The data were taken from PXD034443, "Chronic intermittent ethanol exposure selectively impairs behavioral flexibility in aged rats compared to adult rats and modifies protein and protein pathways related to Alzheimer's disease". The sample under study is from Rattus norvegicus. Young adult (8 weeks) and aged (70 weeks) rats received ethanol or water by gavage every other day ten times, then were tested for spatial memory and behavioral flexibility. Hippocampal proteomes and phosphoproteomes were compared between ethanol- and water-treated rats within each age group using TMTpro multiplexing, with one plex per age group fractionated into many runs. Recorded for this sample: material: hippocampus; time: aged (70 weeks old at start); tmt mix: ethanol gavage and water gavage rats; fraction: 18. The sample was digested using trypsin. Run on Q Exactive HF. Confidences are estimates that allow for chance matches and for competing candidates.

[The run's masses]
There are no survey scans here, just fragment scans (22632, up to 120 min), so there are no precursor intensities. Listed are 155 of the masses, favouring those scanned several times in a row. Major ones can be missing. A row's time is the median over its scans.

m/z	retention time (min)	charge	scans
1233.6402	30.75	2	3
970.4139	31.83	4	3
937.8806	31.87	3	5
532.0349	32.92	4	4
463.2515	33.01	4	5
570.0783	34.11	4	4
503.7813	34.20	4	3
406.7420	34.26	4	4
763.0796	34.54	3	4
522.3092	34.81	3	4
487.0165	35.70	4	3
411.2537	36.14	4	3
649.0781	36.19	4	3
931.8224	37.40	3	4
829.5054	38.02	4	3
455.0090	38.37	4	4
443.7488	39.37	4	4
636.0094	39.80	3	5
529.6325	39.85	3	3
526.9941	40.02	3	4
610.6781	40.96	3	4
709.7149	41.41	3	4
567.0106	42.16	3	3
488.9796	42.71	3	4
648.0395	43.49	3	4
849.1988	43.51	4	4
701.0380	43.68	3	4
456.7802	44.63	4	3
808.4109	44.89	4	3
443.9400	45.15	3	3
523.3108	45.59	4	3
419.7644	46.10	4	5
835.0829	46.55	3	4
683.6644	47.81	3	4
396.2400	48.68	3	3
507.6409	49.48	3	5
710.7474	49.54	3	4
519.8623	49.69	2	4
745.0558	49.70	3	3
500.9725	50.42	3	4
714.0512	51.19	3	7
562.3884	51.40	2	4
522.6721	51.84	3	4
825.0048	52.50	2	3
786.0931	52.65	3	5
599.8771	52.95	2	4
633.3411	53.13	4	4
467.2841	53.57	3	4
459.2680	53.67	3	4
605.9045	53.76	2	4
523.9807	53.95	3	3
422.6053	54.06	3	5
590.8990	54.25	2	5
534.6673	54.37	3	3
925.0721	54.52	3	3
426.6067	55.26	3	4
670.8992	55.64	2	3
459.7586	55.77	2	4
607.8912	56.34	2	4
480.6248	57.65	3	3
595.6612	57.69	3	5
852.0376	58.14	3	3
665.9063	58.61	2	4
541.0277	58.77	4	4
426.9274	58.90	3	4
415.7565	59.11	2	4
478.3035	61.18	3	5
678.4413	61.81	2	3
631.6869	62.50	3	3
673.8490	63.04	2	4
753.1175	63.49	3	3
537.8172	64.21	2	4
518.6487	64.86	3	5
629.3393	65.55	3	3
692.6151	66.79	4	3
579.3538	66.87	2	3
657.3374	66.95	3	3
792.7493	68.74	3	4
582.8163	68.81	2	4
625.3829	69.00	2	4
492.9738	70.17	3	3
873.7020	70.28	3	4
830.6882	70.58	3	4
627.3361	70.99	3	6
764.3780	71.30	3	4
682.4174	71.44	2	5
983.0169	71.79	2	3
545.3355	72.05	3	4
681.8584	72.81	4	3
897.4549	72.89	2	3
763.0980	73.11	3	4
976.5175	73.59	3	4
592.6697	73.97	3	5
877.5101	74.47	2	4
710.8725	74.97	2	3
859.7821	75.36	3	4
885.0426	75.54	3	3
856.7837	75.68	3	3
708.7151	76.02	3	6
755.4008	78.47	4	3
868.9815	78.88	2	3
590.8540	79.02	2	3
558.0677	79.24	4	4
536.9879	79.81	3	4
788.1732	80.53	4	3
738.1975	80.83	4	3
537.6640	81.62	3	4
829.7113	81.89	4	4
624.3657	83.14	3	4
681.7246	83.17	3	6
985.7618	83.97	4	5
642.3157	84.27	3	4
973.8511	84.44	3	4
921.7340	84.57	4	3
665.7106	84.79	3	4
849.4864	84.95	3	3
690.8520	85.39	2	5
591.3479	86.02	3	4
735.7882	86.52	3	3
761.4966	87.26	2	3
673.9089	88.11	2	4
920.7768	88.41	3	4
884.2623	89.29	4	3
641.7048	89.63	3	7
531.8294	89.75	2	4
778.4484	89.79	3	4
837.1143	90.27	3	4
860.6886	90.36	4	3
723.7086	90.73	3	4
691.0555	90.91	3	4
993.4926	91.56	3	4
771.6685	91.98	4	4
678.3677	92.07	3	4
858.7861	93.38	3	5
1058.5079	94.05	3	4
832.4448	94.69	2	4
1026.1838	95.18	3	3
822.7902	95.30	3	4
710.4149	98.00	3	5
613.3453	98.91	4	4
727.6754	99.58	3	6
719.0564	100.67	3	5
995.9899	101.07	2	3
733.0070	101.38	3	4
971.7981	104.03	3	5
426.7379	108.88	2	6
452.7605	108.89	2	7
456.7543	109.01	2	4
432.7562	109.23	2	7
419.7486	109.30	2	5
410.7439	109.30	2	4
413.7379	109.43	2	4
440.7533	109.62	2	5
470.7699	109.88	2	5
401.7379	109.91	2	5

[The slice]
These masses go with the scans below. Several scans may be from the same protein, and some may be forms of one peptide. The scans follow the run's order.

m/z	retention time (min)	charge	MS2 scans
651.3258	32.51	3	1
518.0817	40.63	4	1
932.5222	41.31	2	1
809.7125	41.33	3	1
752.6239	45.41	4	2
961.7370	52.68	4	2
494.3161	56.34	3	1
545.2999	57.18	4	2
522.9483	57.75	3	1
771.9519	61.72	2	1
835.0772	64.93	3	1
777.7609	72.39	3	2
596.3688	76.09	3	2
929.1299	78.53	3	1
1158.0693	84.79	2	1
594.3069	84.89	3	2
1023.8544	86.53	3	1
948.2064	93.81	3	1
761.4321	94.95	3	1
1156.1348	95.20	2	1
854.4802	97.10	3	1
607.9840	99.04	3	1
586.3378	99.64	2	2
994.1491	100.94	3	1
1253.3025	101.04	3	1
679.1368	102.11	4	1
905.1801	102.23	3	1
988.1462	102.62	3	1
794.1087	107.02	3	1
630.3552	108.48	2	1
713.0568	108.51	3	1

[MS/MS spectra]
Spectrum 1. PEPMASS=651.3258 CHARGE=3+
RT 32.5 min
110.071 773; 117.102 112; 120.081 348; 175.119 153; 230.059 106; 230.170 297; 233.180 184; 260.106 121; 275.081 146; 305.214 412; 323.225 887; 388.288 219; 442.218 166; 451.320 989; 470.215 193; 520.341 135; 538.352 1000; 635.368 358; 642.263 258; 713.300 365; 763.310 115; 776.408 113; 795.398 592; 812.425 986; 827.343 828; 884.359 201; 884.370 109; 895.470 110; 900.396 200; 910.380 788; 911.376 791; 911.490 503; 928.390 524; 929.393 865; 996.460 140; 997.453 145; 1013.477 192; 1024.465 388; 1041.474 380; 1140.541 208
Potential peptides:
1) FNAHGDANTIVC(+57.02)NSK(+304.21)	0.99
Source protein: Galectin-1 (Lgals1, P11762)
Fragment ions: 451.32 y1, 538.35 y2, 812.43 y4, 911.49 y5, 470.22 b4, 642.26 b6, 713.30 b7, 827.34 b8, 928.39 b9, 1041.47 b10, 1140.54 b11, 520.34 y2-H2O, 635.37 y3-NH3, 795.40 y4-NH3, 910.38 b9-H2O, 442.22 a4, 900.40 a9, 1013.48 a10, 260.11 internal-VC(+57.02), 275.08 internal-C(+57.02)N, 110.07 imm. H, 120.08 imm. F, 305.21 intact tag, 911.38 b9-H2O isotope

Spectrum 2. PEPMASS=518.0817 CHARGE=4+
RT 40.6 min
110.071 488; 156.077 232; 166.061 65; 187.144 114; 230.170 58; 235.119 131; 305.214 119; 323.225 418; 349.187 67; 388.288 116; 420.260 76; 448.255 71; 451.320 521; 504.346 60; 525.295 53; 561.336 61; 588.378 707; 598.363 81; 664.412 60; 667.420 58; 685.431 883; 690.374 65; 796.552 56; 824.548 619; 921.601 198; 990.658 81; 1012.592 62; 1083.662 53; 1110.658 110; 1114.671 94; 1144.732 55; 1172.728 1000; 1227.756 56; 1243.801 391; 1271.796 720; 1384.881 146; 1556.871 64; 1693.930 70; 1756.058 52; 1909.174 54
Potential peptides:
1) (+304.21)-SK(+304.21)PPPGVIPHK(+304.21)	0.99
Source protein: Membrane-associated guanylate kinase, WW and PDZ domain-containing protein 3 (Magi3, Q9JK71)
Fragment ions: 451.32 y1, 588.38 y2, 685.43 y3, 824.55 b2, 921.60 b3, 1172.73 b6, 1271.80 b7, 1384.88 b8, 667.42 y3-H2O, 796.55 a2, 1144.73 a6, 1243.80 a7, 235.12 internal-PH, 349.19 internal-PPPG, 448.26 internal-PPPGV, 561.34 internal-PPPGVI, 110.07 imm. H, 305.21 intact tag

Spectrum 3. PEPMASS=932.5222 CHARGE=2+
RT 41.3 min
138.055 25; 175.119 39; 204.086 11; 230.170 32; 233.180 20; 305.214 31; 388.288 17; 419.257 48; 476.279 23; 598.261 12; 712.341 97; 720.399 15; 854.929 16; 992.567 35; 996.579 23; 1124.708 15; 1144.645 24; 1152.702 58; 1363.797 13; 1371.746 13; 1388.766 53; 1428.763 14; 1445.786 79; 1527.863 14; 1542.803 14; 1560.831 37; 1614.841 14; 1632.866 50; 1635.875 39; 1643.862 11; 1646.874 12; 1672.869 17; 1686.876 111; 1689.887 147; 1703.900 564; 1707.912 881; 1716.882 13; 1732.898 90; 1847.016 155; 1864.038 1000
Potential peptides:
1) (+304.21)-NGPFK(+304.21)PNYYR	0.90
Source protein: S-adenosylhomocysteine hydrolase-like protein 1 (Ahcyl1, B5DFN2)
Fragment ions: 175.12 y1, 712.34 y5, 1144.65 y6, 1388.77 y8, 1445.79 y9, 419.26 b1, 476.28 b2, 720.40 b4, 1152.70 b5, 1363.80 b7, 598.26 y4-NH3, 1371.75 y8-NH3, 1428.76 y9-NH3, 1124.71 a5, 1864.04 precursor, 305.21 intact tag

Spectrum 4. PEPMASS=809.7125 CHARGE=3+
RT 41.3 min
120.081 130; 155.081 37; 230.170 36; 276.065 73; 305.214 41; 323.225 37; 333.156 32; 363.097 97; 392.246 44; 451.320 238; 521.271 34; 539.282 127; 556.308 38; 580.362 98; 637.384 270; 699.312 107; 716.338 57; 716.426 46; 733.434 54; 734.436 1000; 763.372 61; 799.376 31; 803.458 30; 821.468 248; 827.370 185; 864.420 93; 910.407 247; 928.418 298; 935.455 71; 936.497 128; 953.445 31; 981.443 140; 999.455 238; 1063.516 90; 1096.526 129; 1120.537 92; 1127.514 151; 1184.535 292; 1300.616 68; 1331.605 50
Potential peptides:
1) (+304.21)-SM(+15.99)C(+57.02)QTAQGFC(+57.02)DSPGEK(+304.21)	0.99
Source protein: Vacuolar protein sorting-associated protein 51 homolog (Vps51, A6HZC7)
Fragment ions: 451.32 y1, 580.36 y2, 637.38 y3, 734.44 y4, 821.47 y5, 936.50 y6, 1096.53 y7, 1300.62 y9, 392.25 b1, 539.28 b2, 699.31 b3, 827.37 b4, 928.42 b5, 999.46 b6, 1127.51 b7, 1184.54 b8, 1331.61 b9, 716.43 y4-H2O, 803.46 y5-H2O, 521.27 b2-H2O, 763.37 b4-CH4SO, 864.42 b5-CH4SO, 910.41 b5-H2O, 935.46 b6-CH4SO, 981.44 b6-H2O, 1063.52 b7-CH4SO, 1120.54 b8-CH4SO, 799.38 a4, 155.08 internal-PG, 276.07 internal-C(+57.02)D, 333.16 internal-QGF, 363.10 internal-C(+57.02)DS, 120.08 imm. F, 305.21 intact tag

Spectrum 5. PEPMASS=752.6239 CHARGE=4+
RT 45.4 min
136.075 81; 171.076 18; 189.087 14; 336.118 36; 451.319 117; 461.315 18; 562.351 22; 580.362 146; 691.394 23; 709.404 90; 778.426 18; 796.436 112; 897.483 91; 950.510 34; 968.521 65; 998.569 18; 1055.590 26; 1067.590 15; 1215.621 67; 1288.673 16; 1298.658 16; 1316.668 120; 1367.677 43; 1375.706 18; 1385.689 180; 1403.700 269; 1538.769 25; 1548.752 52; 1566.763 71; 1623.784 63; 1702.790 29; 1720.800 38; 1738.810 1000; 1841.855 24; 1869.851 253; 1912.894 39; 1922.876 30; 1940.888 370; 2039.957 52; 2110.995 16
Potential peptides:
1) (+304.21)-RPGPSQAGC(+57.02)TSYGDMAVATSEEK(+304.21)	0.99
Source protein: Rho GTPase activating protein 32 (Arhgap32, A0ABK0LN08)
Fragment ions: 451.32 y1, 580.36 y2, 709.40 y3, 796.44 y4, 897.48 y5, 968.52 y6, 1067.59 y7, 461.32 b1, 998.57 b7, 1055.59 b8, 1215.62 b9, 1316.67 b10, 1403.70 b11, 1566.76 b12, 1623.78 b13, 1738.81 b14, 1869.85 b15, 1940.89 b16, 2039.96 b17, 2111.00 b18, 562.35 y2-H2O, 691.39 y3-H2O, 778.43 y4-H2O, 950.51 y6-H2O, 1367.68 y10-NH3, 1298.66 b10-H2O, 1385.69 b11-H2O, 1548.75 b12-H2O, 1720.80 b14-H2O, 1922.88 b16-H2O, 1288.67 a10, 1375.71 a11, 1538.77 a12, 1841.86 a15, 1912.89 a16, 171.08 internal-TS-H2O, 189.09 internal-TS, 336.12 internal-YGD, 136.08 imm. Y

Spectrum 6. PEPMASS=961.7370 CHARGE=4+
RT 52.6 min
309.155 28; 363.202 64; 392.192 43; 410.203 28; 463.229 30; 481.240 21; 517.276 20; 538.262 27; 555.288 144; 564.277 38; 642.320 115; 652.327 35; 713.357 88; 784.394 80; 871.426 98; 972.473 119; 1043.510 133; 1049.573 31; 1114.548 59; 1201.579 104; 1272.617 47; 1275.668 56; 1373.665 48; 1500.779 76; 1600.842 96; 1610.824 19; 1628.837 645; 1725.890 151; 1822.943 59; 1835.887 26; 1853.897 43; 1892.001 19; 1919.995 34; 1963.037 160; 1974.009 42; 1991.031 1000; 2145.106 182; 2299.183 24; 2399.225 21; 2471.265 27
Potential peptides:
1) (+304.21)-M(+15.99)AAYSYRPGPGAGPGPAAGAALPDQSFLWNVFQR picked at isotope +3	0.25
2) (+304.21)-MAAYSYRP(+15.99)GPGAGPGPAAGAALPDQSFLWNVFQR picked at isotope +3	0.15
3) (+304.21)-MAAYSYRPGP(+15.99)GAGPGPAAGAALPDQSFLWNVFQR picked at isotope +3	0.15
Source protein: Programmed cell death protein 6 (Pdcd6, G3V7W1), if the peptide is right
Fragment ions, taking the likeliest candidate: 1920.00 y17, 1991.03 y18, 2145.11 y20, 2299.18 y22, 1974.01 y18-NH3

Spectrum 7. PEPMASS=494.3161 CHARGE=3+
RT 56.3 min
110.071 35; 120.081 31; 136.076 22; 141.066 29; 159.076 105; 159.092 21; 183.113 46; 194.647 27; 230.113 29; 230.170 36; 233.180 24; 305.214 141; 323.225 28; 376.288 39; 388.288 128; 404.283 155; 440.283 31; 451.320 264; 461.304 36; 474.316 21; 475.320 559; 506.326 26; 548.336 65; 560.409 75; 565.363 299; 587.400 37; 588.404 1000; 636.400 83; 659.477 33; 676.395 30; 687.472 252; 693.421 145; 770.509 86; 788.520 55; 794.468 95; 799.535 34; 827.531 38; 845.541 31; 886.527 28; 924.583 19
Potential peptides:
1) (+304.21)-VALVTGANK(+304.21)	0.99
Source protein: Carbonyl reductase [NADPH] 1 (Cbr1, P47727) (or a close relative)
Fragment ions: 451.32 y1, 565.36 y2, 636.40 y3, 693.42 y4, 794.47 y5, 404.28 b1, 475.32 b2, 588.40 b3, 687.47 b4, 788.52 b5, 845.54 b6, 548.34 y2-NH3, 676.40 y4-NH3, 770.51 b5-H2O, 827.53 b6-H2O, 376.29 a1, 560.41 a3, 659.48 a4, 141.07 internal-TG-H2O, 159.08 internal-TG, 230.11 internal-TGA, 305.21 intact tag

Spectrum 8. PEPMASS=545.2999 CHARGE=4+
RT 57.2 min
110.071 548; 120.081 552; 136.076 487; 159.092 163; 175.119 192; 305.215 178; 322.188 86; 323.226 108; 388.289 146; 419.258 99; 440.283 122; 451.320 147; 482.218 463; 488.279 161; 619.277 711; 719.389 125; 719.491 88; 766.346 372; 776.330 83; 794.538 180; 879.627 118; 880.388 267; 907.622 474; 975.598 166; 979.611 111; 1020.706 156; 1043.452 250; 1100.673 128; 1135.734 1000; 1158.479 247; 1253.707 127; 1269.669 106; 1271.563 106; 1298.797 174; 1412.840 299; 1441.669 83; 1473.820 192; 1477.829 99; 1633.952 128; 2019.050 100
Potential peptides:
1) (+304.21)-K(+304.21)GLIDYNFHC(+57.02)FR	0.99
Source protein: Ras-related GTP-binding protein (Rragc, A0ABK0LH83)
Fragment ions: 175.12 y1, 322.19 y2, 482.22 y3, 619.28 y4, 766.35 y5, 880.39 y6, 1043.45 y7, 1158.48 y8, 1271.56 y9, 1441.67 y11, 794.54 b2, 907.62 b3, 1020.71 b4, 1135.73 b5, 1298.80 b6, 1412.84 b7, 879.63 a3, 110.07 imm. H, 120.08 imm. F, 136.08 imm. Y, 305.22 intact tag

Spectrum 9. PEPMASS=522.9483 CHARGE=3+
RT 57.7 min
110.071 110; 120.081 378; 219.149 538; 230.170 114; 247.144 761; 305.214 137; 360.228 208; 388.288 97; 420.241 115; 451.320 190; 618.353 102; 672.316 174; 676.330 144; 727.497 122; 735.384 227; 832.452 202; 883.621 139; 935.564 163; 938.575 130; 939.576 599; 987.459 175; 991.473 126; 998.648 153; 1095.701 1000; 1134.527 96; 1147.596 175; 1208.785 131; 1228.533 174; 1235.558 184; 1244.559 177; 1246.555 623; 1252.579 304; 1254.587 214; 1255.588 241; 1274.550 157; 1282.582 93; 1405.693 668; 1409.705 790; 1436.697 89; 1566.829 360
Potential peptides: not identified

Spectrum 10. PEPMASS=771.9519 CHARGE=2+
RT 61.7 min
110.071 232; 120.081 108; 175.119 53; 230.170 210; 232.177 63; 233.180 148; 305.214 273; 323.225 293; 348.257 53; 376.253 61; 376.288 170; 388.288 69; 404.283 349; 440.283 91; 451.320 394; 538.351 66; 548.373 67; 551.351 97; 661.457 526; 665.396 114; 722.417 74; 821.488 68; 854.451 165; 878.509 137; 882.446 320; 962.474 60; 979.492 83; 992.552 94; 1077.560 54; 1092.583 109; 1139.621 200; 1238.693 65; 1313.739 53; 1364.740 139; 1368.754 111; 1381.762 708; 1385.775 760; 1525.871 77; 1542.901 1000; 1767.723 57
Potential peptides:
1) (+304.21)-VFNGC(+57.02)PLK(+304.21)	0.99
Source protein: Mitogen-activated protein kinase kinase kinase kinase 3 (Map4k3, Q924I2)
Fragment ions: 451.32 y1, 661.46 y3, 821.49 y4, 878.51 y5, 992.55 y6, 1139.62 y7, 404.28 b1, 551.35 b2, 665.40 b3, 722.42 b4, 882.45 b5, 979.49 b6, 1092.58 b7, 962.47 b6-NH3, 376.29 a1, 854.45 a5, 1542.90 precursor, 120.08 imm. F, 305.21 intact tag

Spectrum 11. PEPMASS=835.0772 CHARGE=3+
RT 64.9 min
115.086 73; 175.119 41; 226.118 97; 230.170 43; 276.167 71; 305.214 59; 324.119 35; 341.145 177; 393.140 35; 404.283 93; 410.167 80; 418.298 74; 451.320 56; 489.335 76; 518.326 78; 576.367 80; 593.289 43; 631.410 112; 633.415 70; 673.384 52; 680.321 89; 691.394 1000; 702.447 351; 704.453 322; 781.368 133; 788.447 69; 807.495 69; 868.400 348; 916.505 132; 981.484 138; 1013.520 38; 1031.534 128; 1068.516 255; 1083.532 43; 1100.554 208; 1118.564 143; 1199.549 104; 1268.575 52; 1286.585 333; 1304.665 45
Potential peptides:
1) (+304.21)-LASDPQDSVSMSLSTSTSETR	0.99
Source protein: Mitotic spindle organizing protein 2B (Mzt2b, A0ABK0M5Y9)
Fragment ions: 175.12 y1, 276.17 y2, 593.29 y5, 680.32 y6, 781.37 y7, 868.40 y8, 981.48 y9, 1068.52 y10, 1199.55 y11, 1286.59 y12, 418.30 b1, 489.34 b2, 576.37 b3, 691.39 b4, 788.45 b5, 916.51 b6, 1031.53 b7, 1118.56 b8, 1304.67 b10, 1268.58 y12-H2O, 673.38 b4-H2O, 1013.52 b7-H2O, 1100.55 b8-H2O, 226.12 internal-PQ, 341.15 internal-DPQ, 305.21 intact tag

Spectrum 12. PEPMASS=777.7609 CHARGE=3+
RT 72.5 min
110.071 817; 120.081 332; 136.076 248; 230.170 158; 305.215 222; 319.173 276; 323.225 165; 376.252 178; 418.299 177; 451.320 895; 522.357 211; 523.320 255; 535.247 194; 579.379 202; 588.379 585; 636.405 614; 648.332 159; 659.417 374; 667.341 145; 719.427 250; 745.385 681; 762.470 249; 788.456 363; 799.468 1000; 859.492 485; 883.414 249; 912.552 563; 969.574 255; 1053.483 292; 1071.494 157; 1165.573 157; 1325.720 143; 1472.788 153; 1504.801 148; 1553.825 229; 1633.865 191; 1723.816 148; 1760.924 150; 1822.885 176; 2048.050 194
Potential peptides:
1) (+304.21)-AFLYLGQNNFAEAHK(+304.21)	0.99
Source protein: Trafficking protein particle complex subunit 12 (Trappc12, D3ZE49)
Fragment ions: 451.32 y1, 588.38 y2, 659.42 y3, 788.46 y4, 859.49 y5, 376.25 b1, 523.32 b2, 636.41 b3, 799.47 b4, 912.55 b5, 969.57 b6, 1325.72 b9, 1472.79 b10, 110.07 imm. H, 120.08 imm. F, 136.08 imm. Y, 305.22 intact tag

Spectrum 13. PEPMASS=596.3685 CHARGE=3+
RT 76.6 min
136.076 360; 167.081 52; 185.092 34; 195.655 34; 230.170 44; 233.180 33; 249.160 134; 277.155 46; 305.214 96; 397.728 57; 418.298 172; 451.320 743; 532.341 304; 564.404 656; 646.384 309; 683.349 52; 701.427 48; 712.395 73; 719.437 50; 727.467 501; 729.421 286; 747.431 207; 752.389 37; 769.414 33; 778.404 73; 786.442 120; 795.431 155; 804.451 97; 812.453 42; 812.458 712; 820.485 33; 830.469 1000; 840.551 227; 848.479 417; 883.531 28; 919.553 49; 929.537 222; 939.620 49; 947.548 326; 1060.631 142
Potential peptides:
1) (+304.21)-LNNTTVLYLK(+304.21)	0.99
Source protein: Ras-related GTP-binding protein (Rragc, A0ABK0LH83)
Fragment ions: 451.32 y1, 564.40 y2, 727.47 y3, 840.55 y4, 939.62 y5, 418.30 b1, 532.34 b2, 646.38 b3, 747.43 b4, 848.48 b5, 947.55 b6, 1060.63 b7, 729.42 b4-H2O, 830.47 b5-H2O, 929.54 b6-H2O, 719.44 a4, 820.49 a5, 919.55 a6, 249.16 internal-LY-CO, 277.16 internal-LY, 136.08 imm. Y, 305.21 intact tag

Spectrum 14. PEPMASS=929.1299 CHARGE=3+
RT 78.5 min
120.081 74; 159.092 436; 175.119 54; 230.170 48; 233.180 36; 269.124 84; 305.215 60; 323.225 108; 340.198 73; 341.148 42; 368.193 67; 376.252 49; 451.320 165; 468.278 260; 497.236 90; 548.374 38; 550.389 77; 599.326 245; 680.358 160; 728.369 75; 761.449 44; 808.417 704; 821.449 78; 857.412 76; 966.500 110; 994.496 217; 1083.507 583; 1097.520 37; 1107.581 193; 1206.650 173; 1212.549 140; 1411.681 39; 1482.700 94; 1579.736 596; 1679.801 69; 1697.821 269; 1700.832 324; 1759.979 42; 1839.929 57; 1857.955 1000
Potential peptides:
1) (+304.21)-YPDQWIVPGGGVEPEEEPGGAAAR	0.99
Source protein: Diphosphoinositol polyphosphate phosphohydrolase 2 (Nudt4, Q99MY2)
Fragment ions: 175.12 y1, 599.33 y7, 728.37 y8, 857.41 y9, 1083.51 y11, 1212.55 y12, 1579.74 y17, 468.28 b1, 680.36 b3, 808.42 b4, 994.50 b5, 1107.58 b6, 1206.65 b7, 966.50 a5, 269.12 internal-PGGG, 341.15 internal-PDQ, 368.19 internal-PGGGV, 497.24 internal-PGGGVE, 159.09 imm. W, 305.22 intact tag

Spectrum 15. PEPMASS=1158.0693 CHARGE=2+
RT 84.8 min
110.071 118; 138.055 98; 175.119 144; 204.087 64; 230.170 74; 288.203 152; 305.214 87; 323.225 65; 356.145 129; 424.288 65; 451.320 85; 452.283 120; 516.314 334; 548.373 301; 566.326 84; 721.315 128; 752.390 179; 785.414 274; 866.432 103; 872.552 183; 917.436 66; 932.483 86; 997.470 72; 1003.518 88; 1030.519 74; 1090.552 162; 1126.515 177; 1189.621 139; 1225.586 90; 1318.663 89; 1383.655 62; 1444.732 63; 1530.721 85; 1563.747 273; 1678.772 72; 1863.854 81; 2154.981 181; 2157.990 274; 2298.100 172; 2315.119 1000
Potential peptides:
1) (+304.21)-FNADNMEVSAFPGDVEIR	0.99
Source protein: Xylulose kinase (Xylb, Q3MIF4)
Fragment ions: 175.12 y1, 288.20 y2, 516.31 y4, 785.41 y7, 932.48 y8, 1003.52 y9, 1090.55 y10, 1189.62 y11, 1318.66 y12, 1563.75 y14, 1678.77 y15, 1863.85 y17, 452.28 b1, 566.33 b2, 752.39 b4, 866.43 b5, 997.47 b6, 1126.52 b7, 1225.59 b8, 1383.66 b10, 1530.72 b11, 424.29 a1, 2315.12 precursor, 305.21 intact tag

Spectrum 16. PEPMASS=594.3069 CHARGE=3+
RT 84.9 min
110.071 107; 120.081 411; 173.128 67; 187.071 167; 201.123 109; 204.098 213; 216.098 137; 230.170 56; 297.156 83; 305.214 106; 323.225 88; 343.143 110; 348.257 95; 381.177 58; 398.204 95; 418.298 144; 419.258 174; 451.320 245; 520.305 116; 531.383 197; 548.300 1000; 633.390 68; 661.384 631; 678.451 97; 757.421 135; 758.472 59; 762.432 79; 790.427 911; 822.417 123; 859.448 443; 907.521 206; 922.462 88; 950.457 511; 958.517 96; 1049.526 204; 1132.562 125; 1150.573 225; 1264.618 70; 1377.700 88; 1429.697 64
Potential peptides:
1) (+304.21)-NELEC(+57.02)VTNISLAN	0.99
Source protein: Actin-binding protein WASF1 (Wasf1, Q5BJU7)
Fragment ions: 204.10 y2, 419.26 b1, 548.30 b2, 661.38 b3, 790.43 b4, 950.46 b5, 1049.53 b6, 1150.57 b7, 1264.62 b8, 1377.70 b9, 187.07 y2-NH3, 1132.56 b7-H2O, 520.31 a2, 633.39 a3, 762.43 a4, 922.46 a5, 173.13 internal-VT-CO, 201.12 internal-VT, 216.10 internal-TN, 305.21 intact tag

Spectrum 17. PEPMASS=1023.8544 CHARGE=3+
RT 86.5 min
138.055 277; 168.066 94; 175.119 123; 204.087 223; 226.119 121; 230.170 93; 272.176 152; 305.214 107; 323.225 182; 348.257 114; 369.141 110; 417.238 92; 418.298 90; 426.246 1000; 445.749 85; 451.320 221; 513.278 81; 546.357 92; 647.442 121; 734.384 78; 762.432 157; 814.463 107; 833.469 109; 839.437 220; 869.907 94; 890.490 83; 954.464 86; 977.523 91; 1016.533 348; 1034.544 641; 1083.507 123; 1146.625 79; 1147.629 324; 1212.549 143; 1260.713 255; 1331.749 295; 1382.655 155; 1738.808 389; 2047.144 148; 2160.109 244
Potential peptides:
1) (+304.21)-LQSEAGSGILAPAGMGLEEDGLQDPGPR	0.99
Source protein: Rab11 family-interacting protein 5 (Rab11fip5, A0A0G2K1W1)
Fragment ions: 175.12 y1, 426.25 y4, 839.44 y8, 954.46 y9, 1083.51 y10, 1212.55 y11, 1382.66 y13, 1738.81 y17, 869.91 y17++, 418.30 b1, 546.36 b2, 762.43 b4, 833.47 b5, 890.49 b6, 977.52 b7, 1034.54 b8, 1147.63 b9, 1260.71 b10, 1331.75 b11, 1016.53 b8-H2O, 226.12 internal-PAG, 305.21 intact tag

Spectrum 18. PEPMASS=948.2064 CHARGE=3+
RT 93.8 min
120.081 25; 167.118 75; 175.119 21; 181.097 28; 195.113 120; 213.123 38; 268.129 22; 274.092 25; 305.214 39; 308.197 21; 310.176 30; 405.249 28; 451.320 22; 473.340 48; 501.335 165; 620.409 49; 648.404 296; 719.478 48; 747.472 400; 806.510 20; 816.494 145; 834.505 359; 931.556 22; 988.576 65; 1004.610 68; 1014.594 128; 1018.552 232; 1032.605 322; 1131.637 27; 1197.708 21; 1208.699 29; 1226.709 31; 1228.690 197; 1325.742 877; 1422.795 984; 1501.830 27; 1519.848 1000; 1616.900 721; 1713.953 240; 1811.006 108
Potential peptides:
1) (+304.21)-PVFVSPTPPPPPPPLPSALSTSSLR	0.99
Source protein: Actin-binding protein WASF1 (Wasf1, Q5BJU7)
Fragment ions: 175.12 y1, 1018.55 y10, 1131.64 y11, 1228.69 y12, 1325.74 y13, 1422.80 y14, 1519.85 y15, 1616.90 y16, 1713.95 y17, 1811.01 y18, 501.34 b2, 648.40 b3, 747.47 b4, 834.51 b5, 931.56 b6, 1032.61 b7, 1226.71 b9, 1501.83 y15-H2O, 816.49 b5-H2O, 1014.59 b7-H2O, 1208.70 b9-H2O, 473.34 a2, 620.41 a3, 719.48 a4, 806.51 a5, 1004.61 a7, 167.12 internal-PP-CO, 195.11 internal-PP, 308.20 internal-PPL, 405.25 internal-PPPL, 120.08 imm. F, 305.21 intact tag

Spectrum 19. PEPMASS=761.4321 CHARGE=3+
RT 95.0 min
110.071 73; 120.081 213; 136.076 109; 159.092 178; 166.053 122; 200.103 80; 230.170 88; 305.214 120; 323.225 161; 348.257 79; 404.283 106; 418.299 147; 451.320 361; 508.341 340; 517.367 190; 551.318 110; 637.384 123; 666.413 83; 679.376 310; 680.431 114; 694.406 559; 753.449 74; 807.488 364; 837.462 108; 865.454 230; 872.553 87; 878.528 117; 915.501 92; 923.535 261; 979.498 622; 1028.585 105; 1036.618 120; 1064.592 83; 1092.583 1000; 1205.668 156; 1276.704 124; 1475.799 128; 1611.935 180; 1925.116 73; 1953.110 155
Potential peptides:
1) (+304.21)-VM(+15.99)QWNILAQALGEGK(+304.21)	0.99
Source protein: Nocturnin (Noct, Q9ET55)
Fragment ions: 451.32 y1, 508.34 y2, 637.38 y3, 694.41 y4, 807.49 y5, 878.53 y6, 404.28 b1, 551.32 b2, 679.38 b3, 865.45 b4, 979.50 b5, 1092.58 b6, 1205.67 b7, 1276.70 b8, 1475.80 b10, 915.50 b5-CH4SO, 1028.59 b6-CH4SO, 837.46 a4, 1064.59 a6, 200.10 internal-AQ, 159.09 imm. W, 305.21 intact tag

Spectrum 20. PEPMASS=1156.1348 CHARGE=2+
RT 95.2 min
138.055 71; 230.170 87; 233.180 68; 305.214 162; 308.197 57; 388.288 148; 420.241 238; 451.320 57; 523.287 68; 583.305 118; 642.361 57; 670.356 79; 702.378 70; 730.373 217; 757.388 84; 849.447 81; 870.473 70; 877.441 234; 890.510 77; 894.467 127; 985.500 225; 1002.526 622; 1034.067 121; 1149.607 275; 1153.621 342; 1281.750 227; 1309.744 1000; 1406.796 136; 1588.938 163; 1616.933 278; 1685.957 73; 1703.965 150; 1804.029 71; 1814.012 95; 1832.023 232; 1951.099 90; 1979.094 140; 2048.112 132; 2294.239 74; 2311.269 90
Potential peptides:
1) (+304.21)-DYFFK(+304.21)PPISQFSLN	0.99
Source protein: Adenylate cyclase type 9 (Adcy9, M0R5U4)
Fragment ions: 1002.53 y9, 420.24 b1, 583.31 b2, 730.37 b3, 877.44 b4, 1309.74 b5, 1406.80 b6, 1616.93 b8, 1703.97 b9, 1832.02 b10, 1979.09 b11, 985.50 y9-NH3, 1685.96 b9-H2O, 1814.01 b10-H2O, 2048.11 b12-H2O, 702.38 a3, 849.45 a4, 1281.75 a5, 1588.94 a8, 1804.03 a10, 1951.10 a11, 2311.27 precursor, 308.20 internal-PPI, 523.29 internal-PPISQ, 670.36 internal-PPISQF, 890.51 internal-YFFK(+304.21), 305.21 intact tag

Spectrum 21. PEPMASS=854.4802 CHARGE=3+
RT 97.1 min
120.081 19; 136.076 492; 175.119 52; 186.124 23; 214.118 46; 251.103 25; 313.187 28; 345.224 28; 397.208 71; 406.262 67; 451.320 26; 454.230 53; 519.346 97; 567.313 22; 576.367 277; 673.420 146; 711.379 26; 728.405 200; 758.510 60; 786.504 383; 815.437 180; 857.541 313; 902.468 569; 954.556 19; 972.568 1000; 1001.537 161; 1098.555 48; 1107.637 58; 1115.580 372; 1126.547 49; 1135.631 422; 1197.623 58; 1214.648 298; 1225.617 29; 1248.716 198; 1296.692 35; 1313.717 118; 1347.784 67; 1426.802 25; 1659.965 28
Potential peptides:
1) (+304.21)-TLGPLADYLVVNVSSPNTAGLR	0.99
Source protein: Dihydroorotate dehydrogenase (quinone), mitochondrial (Dhodh, Q63707)
Fragment ions: 175.12 y1, 345.22 y3, 728.41 y7, 815.44 y8, 902.47 y9, 1001.54 y10, 1115.58 y11, 1214.65 y12, 1313.72 y13, 1426.80 y14, 406.26 b1, 519.35 b2, 576.37 b3, 673.42 b4, 786.50 b5, 857.54 b6, 972.57 b7, 1135.63 b8, 1248.72 b9, 1347.78 b10, 1659.97 b13, 711.38 y7-NH3, 1098.56 y11-NH3, 1197.62 y12-NH3, 1296.69 y13-NH3, 954.56 b7-H2O, 758.51 a5, 1107.64 a8, 186.12 internal-VN-CO, 214.12 internal-VN, 313.19 internal-VVN, 397.21 internal-PLAD, 136.08 imm. Y

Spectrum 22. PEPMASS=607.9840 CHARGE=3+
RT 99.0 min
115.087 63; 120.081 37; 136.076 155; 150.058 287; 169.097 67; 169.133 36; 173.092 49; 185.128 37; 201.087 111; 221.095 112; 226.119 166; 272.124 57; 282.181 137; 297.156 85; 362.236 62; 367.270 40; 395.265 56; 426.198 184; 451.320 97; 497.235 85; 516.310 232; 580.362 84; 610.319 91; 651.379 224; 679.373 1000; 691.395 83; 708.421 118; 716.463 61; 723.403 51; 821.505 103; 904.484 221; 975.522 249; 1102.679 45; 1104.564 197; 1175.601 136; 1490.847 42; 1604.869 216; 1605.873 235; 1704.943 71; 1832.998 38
Potential peptides:
1) (+304.21)-GPGYPQAEALLAEAM	0.99
Source protein: Endophilin-A1 (Sh3gl2, O35179)
Fragment ions: 150.06 y1, 221.10 y2, 362.24 b1, 516.31 b3, 679.37 b4, 904.48 b6, 975.52 b7, 1104.56 b8, 1175.60 b9, 651.38 a4, 173.09 internal-AE-CO, 185.13 internal-AL, 201.09 internal-AE, 226.12 internal-PQ, 272.12 internal-AEA, 297.16 internal-PQA, 426.20 internal-PQAE, 497.24 internal-PQAEA, 610.32 internal-PQAEAL, 136.08 imm. Y

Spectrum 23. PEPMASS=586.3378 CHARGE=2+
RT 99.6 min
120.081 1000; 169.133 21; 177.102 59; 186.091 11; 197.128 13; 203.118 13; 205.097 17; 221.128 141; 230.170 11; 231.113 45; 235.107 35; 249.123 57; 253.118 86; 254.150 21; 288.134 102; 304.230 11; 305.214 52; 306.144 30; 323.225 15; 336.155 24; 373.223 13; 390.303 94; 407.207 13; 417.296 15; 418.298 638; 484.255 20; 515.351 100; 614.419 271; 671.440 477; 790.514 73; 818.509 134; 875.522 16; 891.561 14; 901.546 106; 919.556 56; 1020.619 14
Potential peptides:
1) (+304.21)-LPVGFTFS	0.99
Source protein: Hexokinase-1 (Hk1, P05708)
Fragment ions: 253.12 y2, 418.30 b1, 515.35 b2, 614.42 b3, 671.44 b4, 818.51 b5, 919.56 b6, 235.11 y2-H2O, 336.16 y3-H2O, 901.55 b6-H2O, 390.30 a1, 790.51 a5, 891.56 a6, 169.13 internal-PV-CO, 177.10 internal-GF-CO, 197.13 internal-PV, 205.10 internal-GF, 221.13 internal-FT-CO, 231.11 internal-FT-H2O, 249.12 internal-FT, 254.15 internal-PVG, 288.13 internal-GFT-H2O, 306.14 internal-GFT, 120.08 imm. F, 305.21 intact tag

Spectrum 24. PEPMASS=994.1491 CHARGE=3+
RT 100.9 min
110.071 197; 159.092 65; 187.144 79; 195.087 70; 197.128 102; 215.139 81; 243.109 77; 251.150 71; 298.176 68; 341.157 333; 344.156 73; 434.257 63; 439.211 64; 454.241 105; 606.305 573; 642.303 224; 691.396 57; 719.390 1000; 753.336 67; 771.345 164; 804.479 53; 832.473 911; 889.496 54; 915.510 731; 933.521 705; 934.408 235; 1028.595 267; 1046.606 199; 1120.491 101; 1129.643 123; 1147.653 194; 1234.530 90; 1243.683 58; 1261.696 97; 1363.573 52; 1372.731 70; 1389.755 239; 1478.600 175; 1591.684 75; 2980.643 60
Potential peptides:
1) (+304.21)-EGDIITLTNQIDENWYEGMLHGQ	0.65
2) (+304.21)-EGDLITLTNQIDENWYEGMLHGQ	0.30
Source protein: Endophilin-A1 (Sh3gl2, O35179) (or a close relative)
Fragment ions, taking the likeliest candidate: 341.16 y3, 454.24 y4, 642.30 y6, 771.35 y7, 934.41 y8, 1120.49 y9, 1234.53 y10, 1363.57 y11, 1478.60 y12, 1591.68 y13, 434.26 b1, 606.31 b3, 719.39 b4, 832.47 b5, 933.52 b6, 1046.61 b7, 1147.65 b8, 1261.70 b9, 1389.76 b10, 753.34 y7-H2O, 915.51 b6-H2O, 1028.60 b7-H2O, 1129.64 b8-H2O, 1243.68 b9-H2O, 1372.73 b10-NH3, 691.40 a4, 804.48 a5, 187.14 internal-IT-CO, 195.09 internal-HG, 197.13 internal-IT-H2O, 215.14 internal-IT, 243.11 internal-NQ, 251.15 internal-LH, 344.16 internal-TNQ, 439.21 internal-GMLH, 110.07 imm. H, 159.09 imm. W

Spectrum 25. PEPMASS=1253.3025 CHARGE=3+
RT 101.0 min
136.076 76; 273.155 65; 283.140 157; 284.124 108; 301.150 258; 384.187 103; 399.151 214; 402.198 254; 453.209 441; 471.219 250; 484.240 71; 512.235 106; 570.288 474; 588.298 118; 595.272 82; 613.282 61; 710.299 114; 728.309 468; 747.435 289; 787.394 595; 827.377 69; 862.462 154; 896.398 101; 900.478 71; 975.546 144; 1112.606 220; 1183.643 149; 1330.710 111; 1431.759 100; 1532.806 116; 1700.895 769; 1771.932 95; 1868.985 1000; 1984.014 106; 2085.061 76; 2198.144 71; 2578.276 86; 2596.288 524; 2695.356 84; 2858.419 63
Potential peptides: none found

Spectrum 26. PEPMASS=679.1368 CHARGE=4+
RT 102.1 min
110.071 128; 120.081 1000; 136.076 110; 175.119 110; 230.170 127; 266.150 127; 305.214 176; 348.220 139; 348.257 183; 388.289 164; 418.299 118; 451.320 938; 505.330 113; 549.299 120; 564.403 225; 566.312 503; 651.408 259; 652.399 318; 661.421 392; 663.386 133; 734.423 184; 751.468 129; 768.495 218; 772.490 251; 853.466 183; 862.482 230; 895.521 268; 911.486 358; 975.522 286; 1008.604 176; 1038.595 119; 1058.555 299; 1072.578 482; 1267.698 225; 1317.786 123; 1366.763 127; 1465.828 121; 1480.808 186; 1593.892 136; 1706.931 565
Potential peptides:
1) (+304.21)-TVFVSGLPPAPALSPPSFDLAGLR	0.90
Source protein: Mitochondrial ribosomal protein S30 (Mrps30, A0A8I6AUY4)
Fragment ions: 175.12 y1, 975.52 y9, 1072.58 y10, 853.47 y17++, 505.33 b2, 652.40 b3, 751.47 b4, 895.52 b6, 1008.60 b7, 266.15 internal-PPA, 120.08 imm. F, 305.21 intact tag

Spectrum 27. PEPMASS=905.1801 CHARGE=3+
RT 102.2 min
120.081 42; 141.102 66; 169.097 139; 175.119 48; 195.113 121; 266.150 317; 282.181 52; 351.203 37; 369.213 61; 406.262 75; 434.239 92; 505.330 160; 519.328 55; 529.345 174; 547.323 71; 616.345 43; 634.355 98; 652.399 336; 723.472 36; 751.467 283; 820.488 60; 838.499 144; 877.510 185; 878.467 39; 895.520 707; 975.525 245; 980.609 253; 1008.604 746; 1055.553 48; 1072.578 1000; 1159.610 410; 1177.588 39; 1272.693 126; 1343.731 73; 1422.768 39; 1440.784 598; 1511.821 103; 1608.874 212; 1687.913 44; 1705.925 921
Same neutral mass as scan 26, in a different charge state and at about the same time. Shared peaks include scan 26's b2, b3, b4, b6, b7, y1, y9 and y10.
Potential peptides:
1) (+304.21)-TVFVSGLPPAPALSPPSFDLAGLR	0.99
Source protein: Mitochondrial ribosomal protein S30 (Mrps30, A0A8I6AUY4)
Fragment ions: 175.12 y1, 529.35 y5, 878.47 y8, 975.53 y9, 1072.58 y10, 1159.61 y11, 1272.69 y12, 1343.73 y13, 1440.78 y14, 1511.82 y15, 1608.87 y16, 1705.93 y17, 406.26 b1, 505.33 b2, 652.40 b3, 751.47 b4, 838.50 b5, 895.52 b6, 1008.60 b7, 1055.55 y10-NH3, 1422.77 y14-H2O, 1687.91 y17-H2O, 820.49 b5-H2O, 877.51 b6-H2O, 723.47 a4, 980.61 a7, 141.10 internal-PA-CO, 169.10 internal-PA, 195.11 internal-PP, 266.15 internal-PPA, 282.18 internal-PAL, 369.21 internal-PALS, 434.24 internal-PPAPA, 547.32 internal-PPAPAL, 120.08 imm. F

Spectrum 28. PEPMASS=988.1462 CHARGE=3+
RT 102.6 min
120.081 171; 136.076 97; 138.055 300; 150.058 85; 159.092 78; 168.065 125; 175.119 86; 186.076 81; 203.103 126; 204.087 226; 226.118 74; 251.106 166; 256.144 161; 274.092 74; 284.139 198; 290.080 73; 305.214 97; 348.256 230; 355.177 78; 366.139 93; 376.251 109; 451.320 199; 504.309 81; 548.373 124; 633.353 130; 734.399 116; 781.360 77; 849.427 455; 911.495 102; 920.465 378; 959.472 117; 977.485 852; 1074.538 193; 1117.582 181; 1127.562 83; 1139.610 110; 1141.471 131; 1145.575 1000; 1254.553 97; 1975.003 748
Potential peptides:
1) (+304.21)-AQETDAGPAPWASGPNAAC(+57.02)ELVLTTM	0.90
Source protein: Rab11 family-interacting protein 5 (Rab11fip5, A0A0G2K1W1)
Fragment ions: 150.06 y1, 251.11 y2, 376.25 b1, 504.31 b2, 633.35 b3, 734.40 b4, 849.43 b5, 920.47 b6, 977.49 b7, 1074.54 b8, 1145.58 b9, 959.47 b7-H2O, 1127.56 b9-H2O, 348.26 a1, 1117.58 a9, 203.10 internal-TT, 226.12 internal-AGP, 256.14 internal-PW-CO, 284.14 internal-PW, 290.08 internal-C(+57.02)E, 355.18 internal-APW, 159.09 imm. W, 305.21 intact tag

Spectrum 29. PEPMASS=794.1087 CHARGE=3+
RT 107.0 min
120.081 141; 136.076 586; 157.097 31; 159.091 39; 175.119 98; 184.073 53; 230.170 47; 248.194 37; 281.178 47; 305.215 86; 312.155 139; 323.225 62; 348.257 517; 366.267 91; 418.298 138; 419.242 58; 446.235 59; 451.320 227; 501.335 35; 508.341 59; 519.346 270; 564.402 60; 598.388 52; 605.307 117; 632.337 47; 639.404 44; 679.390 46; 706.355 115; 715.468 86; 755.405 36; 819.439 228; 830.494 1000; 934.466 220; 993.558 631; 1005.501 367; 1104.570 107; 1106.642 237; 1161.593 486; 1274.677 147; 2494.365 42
Potential peptides:
1) (+304.21)-ITPVDYLLGVADLTGELMR	0.99
Source protein: Translin-associated protein X (Tsnax, Q9JHB5)
Fragment ions: 175.12 y1, 419.24 y3, 605.31 y5, 706.36 y6, 819.44 y7, 934.47 y8, 1005.50 y9, 1104.57 y10, 1161.59 y11, 1274.68 y12, 418.30 b1, 519.35 b2, 715.47 b4, 830.49 b5, 993.56 b6, 1106.64 b7, 501.34 b2-H2O, 598.39 b3-H2O, 157.10 internal-GV, 312.16 internal-PVD, 136.08 imm. Y, 305.22 intact tag

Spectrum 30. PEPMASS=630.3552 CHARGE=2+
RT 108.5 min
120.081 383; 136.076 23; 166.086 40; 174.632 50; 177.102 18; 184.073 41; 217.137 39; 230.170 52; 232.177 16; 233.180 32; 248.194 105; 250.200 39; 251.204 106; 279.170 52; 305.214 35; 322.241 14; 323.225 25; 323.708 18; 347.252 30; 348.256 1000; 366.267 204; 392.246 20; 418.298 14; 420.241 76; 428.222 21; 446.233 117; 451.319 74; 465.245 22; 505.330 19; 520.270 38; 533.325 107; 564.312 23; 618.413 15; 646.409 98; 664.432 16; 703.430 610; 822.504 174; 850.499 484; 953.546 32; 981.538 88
Potential peptides:
1) (+304.21)-DLLGFMLF	0.99
Source protein: Insulin receptor (Insr, P15127)
Fragment ions: 166.09 y1, 279.17 y2, 420.24 b1, 533.33 b2, 646.41 b3, 703.43 b4, 850.50 b5, 981.54 b6, 392.25 a1, 505.33 a2, 618.41 a3, 822.50 a5, 953.55 a6, 120.08 imm. F, 305.21 intact tag

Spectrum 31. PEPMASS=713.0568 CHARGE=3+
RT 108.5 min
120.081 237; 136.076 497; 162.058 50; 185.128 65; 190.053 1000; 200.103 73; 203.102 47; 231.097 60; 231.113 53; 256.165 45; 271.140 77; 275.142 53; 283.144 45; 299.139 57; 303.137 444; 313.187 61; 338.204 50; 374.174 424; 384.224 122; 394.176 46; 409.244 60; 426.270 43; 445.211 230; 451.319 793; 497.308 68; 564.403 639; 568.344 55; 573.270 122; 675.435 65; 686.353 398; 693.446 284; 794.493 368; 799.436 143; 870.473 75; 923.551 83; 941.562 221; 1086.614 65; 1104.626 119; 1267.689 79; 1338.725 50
Potential peptides:
1) (+42.01)-M(+15.99)IAAQLLAYYFTELK(+304.21)	0.99
Source protein: Hexokinase-1 (Hk1, P05708)
Fragment ions: 451.32 y1, 564.40 y2, 693.45 y3, 794.49 y4, 941.56 y5, 1104.63 y6, 1267.69 y7, 1338.73 y8, 190.05 b1, 303.14 b2, 374.17 b3, 445.21 b4, 573.27 b5, 686.35 b6, 799.44 b7, 870.47 b8, 675.44 y3-H2O, 923.55 y5-H2O, 1086.61 y6-H2O, 162.06 a1, 275.14 a2, 185.13 internal-IA, 200.10 internal-AQ, 203.10 internal-TE-CO, 231.10 internal-TE, 256.17 internal-IAA, 271.14 internal-AAQ, 313.19 internal-AQL, 384.22 internal-IAAQ, 426.27 internal-AQLL, 120.08 imm. F, 136.08 imm. Y

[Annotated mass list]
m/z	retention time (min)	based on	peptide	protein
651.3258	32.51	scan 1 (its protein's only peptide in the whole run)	FNAHGDANTIVC(+57.02)NSK(+304.21)	Lgals1 (rests on one peptide)
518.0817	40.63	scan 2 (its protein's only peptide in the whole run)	(+304.21)-SK(+304.21)PPPGVIPHK(+304.21)	Magi3 (rests on one peptide)
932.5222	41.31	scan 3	(+304.21)-NGPFK(+304.21)PNYYR	Ahcyl1
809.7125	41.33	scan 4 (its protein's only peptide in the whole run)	(+304.21)-SM(+15.99)C(+57.02)QTAQGFC(+57.02)DSPGEK(+304.21)	Vps51 (rests on one peptide)
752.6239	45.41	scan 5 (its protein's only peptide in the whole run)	(+304.21)-RPGPSQAGC(+57.02)TSYGDMAVATSEEK(+304.21)	Arhgap32 (rests on one peptide)
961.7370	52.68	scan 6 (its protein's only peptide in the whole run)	(+304.21)-M(+15.99)AAYSYRPGPGAGPGPAAGAALPDQSFLWNVFQR picked at isotope +3 (only a guess)	Pdcd6, if the peptide is right (rests on one peptide)
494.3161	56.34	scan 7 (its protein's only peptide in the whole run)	(+304.21)-VALVTGANK(+304.21)	Cbr1 (or a close relative) (rests on one peptide)
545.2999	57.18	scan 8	(+304.21)-K(+304.21)GLIDYNFHC(+57.02)FR	Rragc
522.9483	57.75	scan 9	unknown	-
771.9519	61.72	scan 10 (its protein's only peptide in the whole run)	(+304.21)-VFNGC(+57.02)PLK(+304.21)	Map4k3 (rests on one peptide)
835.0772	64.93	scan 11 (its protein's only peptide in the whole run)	(+304.21)-LASDPQDSVSMSLSTSTSETR	Mzt2b (rests on one peptide)
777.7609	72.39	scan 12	(+304.21)-AFLYLGQNNFAEAHK(+304.21)	Trappc12
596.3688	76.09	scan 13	(+304.21)-LNNTTVLYLK(+304.21)	Rragc
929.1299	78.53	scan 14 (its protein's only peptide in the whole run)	(+304.21)-YPDQWIVPGGGVEPEEEPGGAAAR	Nudt4 (rests on one peptide)
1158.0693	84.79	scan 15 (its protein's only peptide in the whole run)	(+304.21)-FNADNMEVSAFPGDVEIR	Xylb (rests on one peptide)
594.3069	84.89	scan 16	(+304.21)-NELEC(+57.02)VTNISLAN	Wasf1
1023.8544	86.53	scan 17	(+304.21)-LQSEAGSGILAPAGMGLEEDGLQDPGPR	Rab11fip5
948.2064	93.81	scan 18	(+304.21)-PVFVSPTPPPPPPPLPSALSTSSLR	Wasf1
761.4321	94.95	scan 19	(+304.21)-VM(+15.99)QWNILAQALGEGK(+304.21)	Noct
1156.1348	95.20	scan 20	(+304.21)-DYFFK(+304.21)PPISQFSLN	Adcy9
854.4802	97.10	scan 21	(+304.21)-TLGPLADYLVVNVSSPNTAGLR	Dhodh
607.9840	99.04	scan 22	(+304.21)-GPGYPQAEALLAEAM	Sh3gl2
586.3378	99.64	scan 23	(+304.21)-LPVGFTFS	Hk1
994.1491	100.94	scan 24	(+304.21)-EGDIITLTNQIDENWYEGMLHGQ (I or L uncertain)	Sh3gl2 (or a close relative)
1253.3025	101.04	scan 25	unknown	-
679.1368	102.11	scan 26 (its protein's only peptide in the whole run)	(+304.21)-TVFVSGLPPAPALSPPSFDLAGLR	Mrps30 (rests on one peptide)
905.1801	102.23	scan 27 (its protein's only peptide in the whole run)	(+304.21)-TVFVSGLPPAPALSPPSFDLAGLR	Mrps30 (rests on one peptide)
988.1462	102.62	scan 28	(+304.21)-AQETDAGPAPWASGPNAAC(+57.02)ELVLTTM	Rab11fip5
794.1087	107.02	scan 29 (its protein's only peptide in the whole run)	(+304.21)-ITPVDYLLGVADLTGELMR	Tsnax (rests on one peptide)
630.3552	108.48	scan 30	(+304.21)-DLLGFMLF	Insr
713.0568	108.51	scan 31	(+42.01)-M(+15.99)IAAQLLAYYFTELK(+304.21)	Hk1

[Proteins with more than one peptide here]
- Scans 8 and 13: 2 peptides of Ras-related GTP-binding protein (Rragc, A0ABK0LH83). These scans cover residues 354-363 and 383-394 of its 433 residues.
- Scans 16 and 18: 2 peptides of Actin-binding protein WASF1 (Wasf1, Q5BJU7). These scans cover residues 24-36 and 317-341 of its 559 residues.
- Scans 17 and 28: 2 peptides of Rab11 family-interacting protein 5 (Rab11fip5, A0A0G2K1W1). These scans cover residues 88-113 and 651-678 of its 1317 residues.
- Scans 22 and 24: 2 peptides of Endophilin-A1 (Sh3gl2, O35179). These scans cover residues 83-97 and 313-335 of its 352 residues. 1 of the peptides could also come from a close relative.
- Scans 23 and 31: 2 peptides of Hexokinase-1 (Hk1, P05708). These scans cover residues 1-15 and 148-155 of its 918 residues.